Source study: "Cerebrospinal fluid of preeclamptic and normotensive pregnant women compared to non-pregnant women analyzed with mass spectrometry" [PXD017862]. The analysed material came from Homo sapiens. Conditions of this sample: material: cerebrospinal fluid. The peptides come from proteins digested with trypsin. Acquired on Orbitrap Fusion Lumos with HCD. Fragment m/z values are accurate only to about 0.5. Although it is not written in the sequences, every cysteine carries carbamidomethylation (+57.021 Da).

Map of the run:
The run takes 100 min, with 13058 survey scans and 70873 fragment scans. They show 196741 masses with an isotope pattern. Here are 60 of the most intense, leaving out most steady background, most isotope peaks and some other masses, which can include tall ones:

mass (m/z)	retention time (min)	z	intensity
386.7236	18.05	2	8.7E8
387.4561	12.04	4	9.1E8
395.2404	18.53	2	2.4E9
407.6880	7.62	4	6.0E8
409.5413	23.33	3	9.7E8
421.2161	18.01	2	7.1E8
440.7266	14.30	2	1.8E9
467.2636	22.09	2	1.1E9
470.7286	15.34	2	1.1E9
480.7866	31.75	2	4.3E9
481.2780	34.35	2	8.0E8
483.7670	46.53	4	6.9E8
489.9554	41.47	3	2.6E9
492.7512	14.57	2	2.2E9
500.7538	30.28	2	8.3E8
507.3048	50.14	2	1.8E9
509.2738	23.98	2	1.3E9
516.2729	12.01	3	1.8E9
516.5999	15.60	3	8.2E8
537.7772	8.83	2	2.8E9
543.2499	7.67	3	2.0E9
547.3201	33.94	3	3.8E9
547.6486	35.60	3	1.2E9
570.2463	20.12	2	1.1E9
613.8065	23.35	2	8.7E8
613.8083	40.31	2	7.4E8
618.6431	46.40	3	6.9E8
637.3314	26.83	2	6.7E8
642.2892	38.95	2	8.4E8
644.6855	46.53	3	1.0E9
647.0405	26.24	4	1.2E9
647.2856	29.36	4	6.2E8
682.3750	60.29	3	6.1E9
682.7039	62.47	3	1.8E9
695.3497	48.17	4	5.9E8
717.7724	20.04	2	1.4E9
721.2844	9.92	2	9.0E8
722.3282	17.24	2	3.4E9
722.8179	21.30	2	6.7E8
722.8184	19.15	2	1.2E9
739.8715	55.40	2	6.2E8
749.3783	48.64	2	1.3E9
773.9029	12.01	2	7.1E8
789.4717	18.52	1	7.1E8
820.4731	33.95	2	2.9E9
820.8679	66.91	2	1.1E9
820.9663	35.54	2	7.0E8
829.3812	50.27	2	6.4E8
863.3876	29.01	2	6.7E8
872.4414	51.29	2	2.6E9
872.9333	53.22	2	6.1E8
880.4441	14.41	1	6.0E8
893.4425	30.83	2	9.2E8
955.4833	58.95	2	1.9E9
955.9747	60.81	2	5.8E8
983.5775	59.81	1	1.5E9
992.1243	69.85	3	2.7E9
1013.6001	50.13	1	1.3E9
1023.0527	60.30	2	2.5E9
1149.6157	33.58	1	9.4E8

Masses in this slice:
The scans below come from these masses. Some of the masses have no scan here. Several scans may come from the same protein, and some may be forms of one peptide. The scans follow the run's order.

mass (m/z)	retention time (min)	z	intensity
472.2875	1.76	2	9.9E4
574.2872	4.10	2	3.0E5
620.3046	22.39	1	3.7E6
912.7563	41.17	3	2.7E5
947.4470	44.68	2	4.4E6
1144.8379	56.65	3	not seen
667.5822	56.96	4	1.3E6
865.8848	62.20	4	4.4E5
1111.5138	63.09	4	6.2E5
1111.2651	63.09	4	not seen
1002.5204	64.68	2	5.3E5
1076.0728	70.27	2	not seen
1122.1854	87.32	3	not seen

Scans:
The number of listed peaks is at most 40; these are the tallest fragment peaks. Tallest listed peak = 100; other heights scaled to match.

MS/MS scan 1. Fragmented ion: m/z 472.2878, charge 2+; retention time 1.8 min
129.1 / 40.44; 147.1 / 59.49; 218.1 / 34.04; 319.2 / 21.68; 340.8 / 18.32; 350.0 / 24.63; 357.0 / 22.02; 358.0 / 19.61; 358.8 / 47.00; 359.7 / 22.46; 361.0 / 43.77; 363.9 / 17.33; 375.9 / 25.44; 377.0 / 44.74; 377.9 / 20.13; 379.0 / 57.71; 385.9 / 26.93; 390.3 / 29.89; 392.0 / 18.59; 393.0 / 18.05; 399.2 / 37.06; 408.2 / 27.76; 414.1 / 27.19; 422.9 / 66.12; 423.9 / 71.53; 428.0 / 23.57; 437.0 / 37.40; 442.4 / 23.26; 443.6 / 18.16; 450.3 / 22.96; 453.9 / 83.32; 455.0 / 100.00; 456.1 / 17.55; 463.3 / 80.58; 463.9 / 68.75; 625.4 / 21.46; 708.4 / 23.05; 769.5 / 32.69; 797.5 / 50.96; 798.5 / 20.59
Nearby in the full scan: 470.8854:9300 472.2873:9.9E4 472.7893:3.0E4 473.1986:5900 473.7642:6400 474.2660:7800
Assignments: 129.1 (y(1)-H2O) | 147.1 (y(1)) | 218.1 (y(2)) | 319.2 (y(3)) | 363.9 (b(7)++) | 399.2 (b(8)++ or y(8)-H2O++) | 408.2 (y(8)++) | 463.3 (precursor-H2O++) | 625.4 (b(6)) | 708.4 (b(7)-H2O) | 797.5 (b(8)) | 798.5 (b(8) 13C)
First choice: KRGPSVTAK
Estimated confidence: fairly confident, 95%
Protein: Peptidyl-prolyl cis-trans isomerase C (PPIC, P45877)

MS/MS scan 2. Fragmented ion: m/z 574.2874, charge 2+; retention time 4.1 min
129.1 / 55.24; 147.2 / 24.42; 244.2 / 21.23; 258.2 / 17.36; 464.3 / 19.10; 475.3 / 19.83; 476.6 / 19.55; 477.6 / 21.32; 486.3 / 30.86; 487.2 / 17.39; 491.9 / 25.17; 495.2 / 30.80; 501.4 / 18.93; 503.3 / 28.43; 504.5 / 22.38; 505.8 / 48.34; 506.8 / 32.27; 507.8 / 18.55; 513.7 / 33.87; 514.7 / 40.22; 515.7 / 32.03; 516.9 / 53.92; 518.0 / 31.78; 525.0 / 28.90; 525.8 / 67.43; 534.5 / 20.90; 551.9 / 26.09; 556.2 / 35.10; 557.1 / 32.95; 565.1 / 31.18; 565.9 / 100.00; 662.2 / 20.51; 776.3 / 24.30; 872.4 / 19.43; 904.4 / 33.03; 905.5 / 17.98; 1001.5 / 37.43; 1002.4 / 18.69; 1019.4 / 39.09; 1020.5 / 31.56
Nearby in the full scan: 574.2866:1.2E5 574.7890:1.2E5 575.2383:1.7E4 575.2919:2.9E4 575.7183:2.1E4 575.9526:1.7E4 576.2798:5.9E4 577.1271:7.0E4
Assignments: 129.1 (y(1)-H2O) | 147.2 (y(1)) | 244.2 (y(2)) | 475.3 (a(4)) | 486.3 (b(4)-NH3) | 503.3 (b(4)) | 565.1 (precursor-H2O++) | 776.3 (y(7)) | 904.4 (b(8)) | 905.5 (y(8)) | 1001.5 (b(9)) | 1002.4 (b(9) 13C)
First choice: ELQ(+0.98)MSKGEPK
Estimated confidence: leaning, 65%
Also possible: KDQEGGEEKK (doubtful, 5%)
More than one sequence is compatible with the scan.
Protein: Multiple epidermal growth factor-like domains protein 8 (MEGF8, Q7Z7M0), if the peptide is right

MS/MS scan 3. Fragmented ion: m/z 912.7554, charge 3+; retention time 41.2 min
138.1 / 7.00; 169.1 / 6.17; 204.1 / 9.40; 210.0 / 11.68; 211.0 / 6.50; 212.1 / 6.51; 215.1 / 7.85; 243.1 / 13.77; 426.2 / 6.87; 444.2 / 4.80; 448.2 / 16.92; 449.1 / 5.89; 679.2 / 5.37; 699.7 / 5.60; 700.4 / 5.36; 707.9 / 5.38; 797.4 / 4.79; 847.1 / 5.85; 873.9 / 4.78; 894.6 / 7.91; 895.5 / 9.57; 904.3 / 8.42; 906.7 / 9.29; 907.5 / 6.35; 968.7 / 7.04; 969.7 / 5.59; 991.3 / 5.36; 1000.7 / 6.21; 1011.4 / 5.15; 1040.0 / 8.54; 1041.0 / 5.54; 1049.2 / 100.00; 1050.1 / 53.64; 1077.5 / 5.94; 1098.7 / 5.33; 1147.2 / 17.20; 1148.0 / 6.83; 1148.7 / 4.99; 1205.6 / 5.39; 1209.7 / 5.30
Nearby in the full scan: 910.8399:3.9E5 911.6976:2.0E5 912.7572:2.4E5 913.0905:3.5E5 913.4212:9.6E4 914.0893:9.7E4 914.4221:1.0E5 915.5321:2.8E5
Assignments: 215.1 (a(2)) | 243.1 (b(2)) | 444.2 (b(4)) | 448.2 (y(4)) | 449.1 (y(4) 13C) | 894.6 (b(17)++) | 906.7 (precursor-H2O+++) | 1000.7 (y(18)++) | 1040.0 (y(19)-H2O++) | 1049.2 (y(19)++) | 1077.5 (y(9)) | 1147.2 (y(21)++)
First choice: IESNPVPGGTYSALCIKDEEKPCGD
Estimated confidence: fairly confident, 90%
Protein: Sushi domain-containing protein 5 (SUSD5, O60279)

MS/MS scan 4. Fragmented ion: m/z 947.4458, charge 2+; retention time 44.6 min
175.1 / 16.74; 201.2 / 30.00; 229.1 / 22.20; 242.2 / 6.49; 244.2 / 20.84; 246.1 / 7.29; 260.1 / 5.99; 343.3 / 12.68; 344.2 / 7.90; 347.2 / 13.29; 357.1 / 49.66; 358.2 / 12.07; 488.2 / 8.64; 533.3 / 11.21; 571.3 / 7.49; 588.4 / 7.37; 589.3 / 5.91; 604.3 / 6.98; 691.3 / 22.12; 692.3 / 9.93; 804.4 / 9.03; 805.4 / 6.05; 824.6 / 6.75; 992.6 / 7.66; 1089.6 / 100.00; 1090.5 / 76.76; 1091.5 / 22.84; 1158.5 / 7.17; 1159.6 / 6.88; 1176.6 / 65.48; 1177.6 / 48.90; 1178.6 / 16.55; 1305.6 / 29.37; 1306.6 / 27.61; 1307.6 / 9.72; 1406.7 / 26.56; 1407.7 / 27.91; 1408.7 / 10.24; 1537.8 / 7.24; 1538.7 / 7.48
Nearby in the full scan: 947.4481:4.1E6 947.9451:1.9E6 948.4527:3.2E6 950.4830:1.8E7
Assignments: 175.1 (y(1)) | 201.2 (a(2)) | 229.1 (b(2)) | 347.2 (y(3)) | 357.1 (b(3)) | 358.2 (b(3) 13C) | 488.2 (b(4)) | 533.3 (y(5)) | 571.3 (b(5)-H2O) | 604.3 (y(6)) | 691.3 (y(7)) | 692.3 (y(7) 13C) | 804.4 (y(8)) | 824.6 (y(16)-H2O++) | 992.6 (y(10)) | 1089.6 (y(11)) | 1158.5 (y(12)-H2O) | 1176.6 (y(12)) | 1177.6 (y(12) 13C) | 1305.6 (y(13)) | 1306.6 (y(13) 13C) | 1406.7 (y(14)) | 1407.7 (y(14) 13C) | 1537.8 (y(15)) | 1538.7 (y(15) 13C)
First choice: DIQMTQ(+0.98)SPSTLSASVGDR
Estimated confidence: confident, 98%
Protein: Immunoglobulin kappa light chain (P0DOX7) (or a close relative)

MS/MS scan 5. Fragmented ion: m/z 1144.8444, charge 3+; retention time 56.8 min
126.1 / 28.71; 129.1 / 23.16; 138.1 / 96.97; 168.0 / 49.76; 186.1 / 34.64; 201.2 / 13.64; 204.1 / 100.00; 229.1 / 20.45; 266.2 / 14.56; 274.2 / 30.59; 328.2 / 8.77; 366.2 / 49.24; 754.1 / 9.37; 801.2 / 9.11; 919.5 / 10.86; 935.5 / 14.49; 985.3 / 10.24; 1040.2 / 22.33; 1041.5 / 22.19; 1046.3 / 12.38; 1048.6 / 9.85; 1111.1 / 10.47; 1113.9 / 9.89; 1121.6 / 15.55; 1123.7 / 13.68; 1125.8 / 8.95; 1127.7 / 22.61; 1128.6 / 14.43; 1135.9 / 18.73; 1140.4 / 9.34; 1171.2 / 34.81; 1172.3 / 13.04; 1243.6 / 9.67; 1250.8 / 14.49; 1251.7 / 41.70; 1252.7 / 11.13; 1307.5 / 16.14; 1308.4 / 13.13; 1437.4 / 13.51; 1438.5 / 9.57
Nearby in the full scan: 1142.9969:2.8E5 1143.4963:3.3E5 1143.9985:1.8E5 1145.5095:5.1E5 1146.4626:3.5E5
Assignments: 201.2 (a(2)) | 229.1 (b(2)) | 328.2 (b(3)) | 754.1 (y(14)++) | 919.5 (y(17)++) | 935.5 (y(9)) | 1048.6 (y(19)++) | 1121.6 (y(11)) | 1127.7 (y(21)++) | 1171.2 (y(22)++) | 1307.5 (y(24)++)
First choice: EVVTDQFLCSGTQ(+0.98)EDESPCKGESGGAVFLER
Estimated confidence: fairly confident, 85%
Protein: Complement C2 (C2, P06681)

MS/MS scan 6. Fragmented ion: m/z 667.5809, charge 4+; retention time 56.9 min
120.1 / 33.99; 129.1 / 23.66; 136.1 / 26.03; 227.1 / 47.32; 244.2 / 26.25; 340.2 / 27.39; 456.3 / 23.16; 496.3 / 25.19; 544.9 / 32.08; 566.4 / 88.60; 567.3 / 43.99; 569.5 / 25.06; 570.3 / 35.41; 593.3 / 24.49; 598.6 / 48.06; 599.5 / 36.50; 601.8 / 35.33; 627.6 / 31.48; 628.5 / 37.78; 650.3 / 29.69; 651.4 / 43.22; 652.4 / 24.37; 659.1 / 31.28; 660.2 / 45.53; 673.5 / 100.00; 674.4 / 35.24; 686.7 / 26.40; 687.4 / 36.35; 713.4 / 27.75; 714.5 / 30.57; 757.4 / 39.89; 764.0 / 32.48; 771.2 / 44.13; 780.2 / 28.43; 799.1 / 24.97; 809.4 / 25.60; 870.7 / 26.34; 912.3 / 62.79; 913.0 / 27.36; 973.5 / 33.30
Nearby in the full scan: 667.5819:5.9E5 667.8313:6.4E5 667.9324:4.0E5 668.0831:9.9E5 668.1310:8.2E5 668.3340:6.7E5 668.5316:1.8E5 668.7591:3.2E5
Assignments: 120.1 (imm(F)) | 340.2 (b(4)-H2O) | 456.3 (b(5)-NH3 or y(9)++) | 570.3 (b(6)) | 660.2 (y(6) or b(14)++) | 757.4 (y(7)) | 771.2 (y(16)++) | 870.7 (y(27)+++) | 912.3 (b(10))
First choice: GDKGDPGVGERGPPGPQGPPGPPGPSFR selected as M+1
Estimated confidence: tentative, 60%
Protein: Collagen alpha-1(XVIII) chain (COL18A1, P39060), if the peptide is right

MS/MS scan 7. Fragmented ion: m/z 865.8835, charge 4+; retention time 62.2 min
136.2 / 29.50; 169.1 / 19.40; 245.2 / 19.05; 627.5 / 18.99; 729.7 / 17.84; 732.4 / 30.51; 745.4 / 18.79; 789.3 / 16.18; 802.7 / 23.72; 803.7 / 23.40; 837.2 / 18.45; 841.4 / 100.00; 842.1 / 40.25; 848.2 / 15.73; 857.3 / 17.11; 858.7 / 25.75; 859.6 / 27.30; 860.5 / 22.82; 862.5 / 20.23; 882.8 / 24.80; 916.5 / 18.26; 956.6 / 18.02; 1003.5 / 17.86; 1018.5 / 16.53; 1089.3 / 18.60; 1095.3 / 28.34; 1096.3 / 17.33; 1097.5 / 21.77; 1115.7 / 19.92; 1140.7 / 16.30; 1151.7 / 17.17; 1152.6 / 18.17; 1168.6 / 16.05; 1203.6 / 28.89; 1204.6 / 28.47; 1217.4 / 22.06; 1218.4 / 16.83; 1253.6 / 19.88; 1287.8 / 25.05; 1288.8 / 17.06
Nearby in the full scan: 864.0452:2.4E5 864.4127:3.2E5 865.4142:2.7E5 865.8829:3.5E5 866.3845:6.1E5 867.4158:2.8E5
Assignments: 136.2 (imm(Y)) | 169.1 (a(2)) | 245.2 (y(2)-NH3) | 732.4 (y(17)+++) | 745.4 (y(6)) | 802.7 (y(19)+++) | 858.7 (y(21)+++) | 1097.5 (y(17)++) | 1151.7 (b(11)) | 1168.6 (b(20)++) | 1203.6 (y(19)++) | 1287.8 (y(21)++)
First choice: VPPFVFQAPAPDYHLDYCSMYTDHSVCSR selected as M+1
Estimated confidence: doubtful, 25%
Also possible: VPPFVFQ(+0.98)APAPDYHLDYCSMYTDHSVCSR (doubtful, 25%)
Deamidation and a 13C precursor both add about 1 Da.
Protein: Multiple epidermal growth factor-like domains protein 8 (MEGF8, Q7Z7M0), if the peptide is right

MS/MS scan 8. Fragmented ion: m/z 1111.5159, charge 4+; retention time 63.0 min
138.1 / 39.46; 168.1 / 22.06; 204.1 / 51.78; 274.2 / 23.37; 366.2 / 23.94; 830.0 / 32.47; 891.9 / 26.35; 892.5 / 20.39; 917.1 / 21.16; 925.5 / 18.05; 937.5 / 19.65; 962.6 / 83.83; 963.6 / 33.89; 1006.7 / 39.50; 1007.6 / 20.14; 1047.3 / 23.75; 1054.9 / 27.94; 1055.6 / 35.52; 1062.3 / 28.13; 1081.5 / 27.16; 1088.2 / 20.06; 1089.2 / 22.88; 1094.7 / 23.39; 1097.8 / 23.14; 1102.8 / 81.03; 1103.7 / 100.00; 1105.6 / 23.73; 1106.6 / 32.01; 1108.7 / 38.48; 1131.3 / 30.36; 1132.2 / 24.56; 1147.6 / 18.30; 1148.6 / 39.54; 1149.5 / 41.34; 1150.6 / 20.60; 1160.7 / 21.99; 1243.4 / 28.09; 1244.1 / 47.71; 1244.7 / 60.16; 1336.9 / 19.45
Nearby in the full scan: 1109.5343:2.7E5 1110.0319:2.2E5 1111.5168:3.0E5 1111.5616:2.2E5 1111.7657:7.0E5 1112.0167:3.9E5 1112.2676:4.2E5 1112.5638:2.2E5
Assignments: 925.5 (y(7)) | 962.6 (y(16)++ or y(24)+++) | 1081.5 (y(9)) | 1103.7 (b(11)) | 1131.3 (y(19)++) | 1160.7 (b(12)) | 1243.4 (y(21)++) | 1336.9 (y(22)++ or b(26)++)
First choice: AMCGGELSEPAGVVLSPDWPQSYSPGQDCVWGVHVQEEKR selected as M+1
Estimated confidence: tentative, 50%
Also possible: AMCGGELSEPAGVVLSPDWPQSYSPGQ(+0.98)DCVWGVHVQEEKR (doubtful, 5%)
Deamidation and a 13C precursor both add about 1 Da.
Protein: Seizure 6-like protein 2 (SEZ6L2, Q6UXD5), if the peptide is right

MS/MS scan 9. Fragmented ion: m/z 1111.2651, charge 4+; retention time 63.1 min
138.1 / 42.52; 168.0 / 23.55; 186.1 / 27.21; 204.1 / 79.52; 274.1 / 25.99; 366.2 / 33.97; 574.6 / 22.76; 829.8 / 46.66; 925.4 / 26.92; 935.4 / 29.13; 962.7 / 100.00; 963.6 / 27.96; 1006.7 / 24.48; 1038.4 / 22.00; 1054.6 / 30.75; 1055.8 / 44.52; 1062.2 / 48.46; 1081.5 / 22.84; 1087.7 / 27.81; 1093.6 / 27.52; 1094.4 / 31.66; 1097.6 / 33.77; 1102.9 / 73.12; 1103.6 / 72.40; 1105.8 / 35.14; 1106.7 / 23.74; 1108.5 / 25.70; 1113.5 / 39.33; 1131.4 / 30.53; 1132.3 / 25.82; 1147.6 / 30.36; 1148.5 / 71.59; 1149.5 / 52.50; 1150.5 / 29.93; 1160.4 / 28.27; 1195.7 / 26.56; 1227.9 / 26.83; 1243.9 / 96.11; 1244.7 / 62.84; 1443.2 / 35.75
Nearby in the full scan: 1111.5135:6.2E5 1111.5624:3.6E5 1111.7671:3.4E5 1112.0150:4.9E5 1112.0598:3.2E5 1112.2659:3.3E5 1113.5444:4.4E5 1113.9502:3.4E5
Assignments: 186.1 (b(2)-NH3) | 829.8 (y(21)+++) | 925.4 (y(7)) | 935.4 (b(9)) | 1062.2 (y(27)+++) | 1081.5 (y(9)) | 1087.7 (y(18)++) | 1103.6 (b(11)) | 1160.4 (b(12)) | 1243.9 (y(21)++)
First choice: AMCGGELSEPAGVVLSPDWPQSYSPGQDCVWGVHVQEEKR
Estimated confidence: fairly confident, 90%
Protein: Seizure 6-like protein 2 (SEZ6L2, Q6UXD5)

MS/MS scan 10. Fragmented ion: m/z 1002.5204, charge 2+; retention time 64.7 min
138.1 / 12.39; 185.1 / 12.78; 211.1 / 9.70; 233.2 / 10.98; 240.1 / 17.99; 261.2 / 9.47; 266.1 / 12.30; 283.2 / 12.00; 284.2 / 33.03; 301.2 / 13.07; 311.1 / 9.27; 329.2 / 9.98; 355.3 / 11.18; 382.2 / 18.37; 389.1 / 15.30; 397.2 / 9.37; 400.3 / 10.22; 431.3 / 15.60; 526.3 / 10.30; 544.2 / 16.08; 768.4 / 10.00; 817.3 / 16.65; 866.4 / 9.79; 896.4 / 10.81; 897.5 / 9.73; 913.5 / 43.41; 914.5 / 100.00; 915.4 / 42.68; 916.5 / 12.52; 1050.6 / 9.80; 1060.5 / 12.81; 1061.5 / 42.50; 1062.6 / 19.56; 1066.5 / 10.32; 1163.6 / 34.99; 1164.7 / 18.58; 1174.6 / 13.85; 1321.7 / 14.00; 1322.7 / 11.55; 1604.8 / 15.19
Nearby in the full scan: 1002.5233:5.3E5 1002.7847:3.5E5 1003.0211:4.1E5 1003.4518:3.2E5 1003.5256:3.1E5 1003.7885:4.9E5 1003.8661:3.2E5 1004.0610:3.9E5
Assignments: 240.1 (b(3)-H2O) | 301.2 (a(4)) | 311.1 (b(4)-H2O) | 329.2 (b(4)) | 382.2 (b(5)-H2O) | 389.1 (y(3)) | 400.3 (b(5)) | 817.3 (y(7)) | 896.4 (y(8)-H2O) | 914.5 (y(8)) | 915.4 (y(8) 13C) | 1061.5 (y(9)) | 1062.6 (y(9) 13C) | 1174.6 (y(10)) | 1321.7 (y(11)) | 1322.7 (y(11) 13C) | 1604.8 (y(14))
First choice: GTVAAPSVFIFPPSDEQ(+0.98)LK
Estimated confidence: leaning, 70%
Protein: Immunoglobulin kappa light chain (P0DOX7), if the peptide is right

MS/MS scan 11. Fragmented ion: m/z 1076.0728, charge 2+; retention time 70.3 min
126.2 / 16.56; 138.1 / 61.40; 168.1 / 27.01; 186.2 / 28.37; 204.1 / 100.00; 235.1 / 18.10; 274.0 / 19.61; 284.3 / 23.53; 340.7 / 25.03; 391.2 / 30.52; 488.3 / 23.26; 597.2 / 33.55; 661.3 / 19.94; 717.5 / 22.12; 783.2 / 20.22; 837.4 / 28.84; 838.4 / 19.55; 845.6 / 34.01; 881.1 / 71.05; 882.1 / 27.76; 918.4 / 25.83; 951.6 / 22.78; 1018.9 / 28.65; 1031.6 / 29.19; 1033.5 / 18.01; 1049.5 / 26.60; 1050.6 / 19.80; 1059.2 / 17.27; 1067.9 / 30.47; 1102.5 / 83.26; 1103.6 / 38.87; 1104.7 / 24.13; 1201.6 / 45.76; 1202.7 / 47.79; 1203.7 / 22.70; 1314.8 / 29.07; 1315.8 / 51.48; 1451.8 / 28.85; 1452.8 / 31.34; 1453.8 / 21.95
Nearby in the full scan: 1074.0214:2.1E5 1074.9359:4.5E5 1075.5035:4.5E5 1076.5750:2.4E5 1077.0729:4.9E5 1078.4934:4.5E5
Assignments: 235.1 (a(2)) | 391.2 (b(3)) | 488.3 (b(4)) | 717.5 (y(7) or y(14)-H2O++) | 783.2 (y(15)++) | 837.4 (b(7)) | 838.4 (b(7) 13C) | 881.1 (y(17)++) | 918.4 (y(9)) | 1018.9 (y(19)++) | 1031.6 (y(10) or b(9)-H2O) | 1049.5 (b(9)) | 1050.6 (b(9) 13C) | 1067.9 (precursor-NH3++) | 1102.5 (y(11)) | 1103.6 (y(11) 13C) | 1201.6 (y(12)) | 1314.8 (y(13)) | 1451.8 (y(14)) | 1452.8 (y(14) 13C)
First choice: DFQPVLHLVALNSPLSGGMR
Estimated confidence: confident, 99%
Protein: Collagen alpha-1(XVIII) chain (COL18A1, P39060)

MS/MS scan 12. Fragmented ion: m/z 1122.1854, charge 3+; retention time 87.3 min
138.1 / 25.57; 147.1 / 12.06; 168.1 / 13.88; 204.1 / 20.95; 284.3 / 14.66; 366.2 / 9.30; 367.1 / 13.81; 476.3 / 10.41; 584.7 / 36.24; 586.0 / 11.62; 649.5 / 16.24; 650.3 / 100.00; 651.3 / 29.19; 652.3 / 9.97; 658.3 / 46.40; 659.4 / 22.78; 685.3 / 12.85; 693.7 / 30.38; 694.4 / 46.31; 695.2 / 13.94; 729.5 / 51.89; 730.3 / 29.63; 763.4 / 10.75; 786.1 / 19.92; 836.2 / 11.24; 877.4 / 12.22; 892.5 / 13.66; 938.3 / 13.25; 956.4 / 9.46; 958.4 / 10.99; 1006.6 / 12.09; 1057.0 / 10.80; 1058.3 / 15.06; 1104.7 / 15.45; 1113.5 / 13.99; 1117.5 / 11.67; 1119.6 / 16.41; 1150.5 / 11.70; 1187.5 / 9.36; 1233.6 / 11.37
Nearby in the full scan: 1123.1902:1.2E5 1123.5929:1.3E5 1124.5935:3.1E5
Assignments: 147.1 (y(1)) | 367.1 (y(3)) | 650.3 (y(5)) | 651.3 (y(5) 13C) | 658.3 (b(11)++) | 693.7 (b(12)++) | 729.5 (b(13)++) | 763.4 (y(6)) | 786.1 (b(14)++) | 877.4 (y(7)) | 938.3 (b(8)-H2O) | 956.4 (b(8)) | 1119.6 (y(9))
First choice: QPNCDDPETEEAALVAIDYINQNLPWGYK selected as M+1
Estimated confidence: leaning, 65%
Also possible: QPNCDDPETEEAALVAIDYINQ(+0.98)NLPWGYK (doubtful, 15%)
Protein: Alpha-2-HS-glycoprotein (AHSG, P02765)

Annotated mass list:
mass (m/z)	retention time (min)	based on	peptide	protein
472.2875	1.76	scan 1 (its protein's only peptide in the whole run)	KRGPSVTAK	PPIC (rests on one peptide)
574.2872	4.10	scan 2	ELQ(+0.98)MSKGEPK (uncertain)	MEGF8, if the peptide is right
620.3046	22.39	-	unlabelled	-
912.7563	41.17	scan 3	IESNPVPGGTYSALCIKDEEKPCGD	SUSD5
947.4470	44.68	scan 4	DIQMTQ(+0.98)SPSTLSASVGDR	Immunoglobulin kappa light chain (P0DOX7) (or a close relative)
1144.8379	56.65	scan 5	EVVTDQFLCSGTQ(+0.98)EDESPCKGESGGAVFLER	C2
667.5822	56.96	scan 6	GDKGDPGVGERGPPGPQGPPGPPGPSFR selected as M+1 (uncertain)	COL18A1, if the peptide is right
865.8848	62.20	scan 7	VPPFVFQAPAPDYHLDYCSMYTDHSVCSR selected as M+1 (only a guess)	MEGF8, if the peptide is right
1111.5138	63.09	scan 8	AMCGGELSEPAGVVLSPDWPQSYSPGQDCVWGVHVQEEKR selected as M+1 (only a guess)	SEZ6L2, if the peptide is right
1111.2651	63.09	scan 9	AMCGGELSEPAGVVLSPDWPQSYSPGQDCVWGVHVQEEKR	SEZ6L2
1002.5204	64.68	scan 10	GTVAAPSVFIFPPSDEQ(+0.98)LK (uncertain)	Immunoglobulin kappa light chain (P0DOX7), if the peptide is right
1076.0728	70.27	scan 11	DFQPVLHLVALNSPLSGGMR	COL18A1
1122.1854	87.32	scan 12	QPNCDDPETEEAALVAIDYINQNLPWGYK selected as M+1 (modification uncertain)	AHSG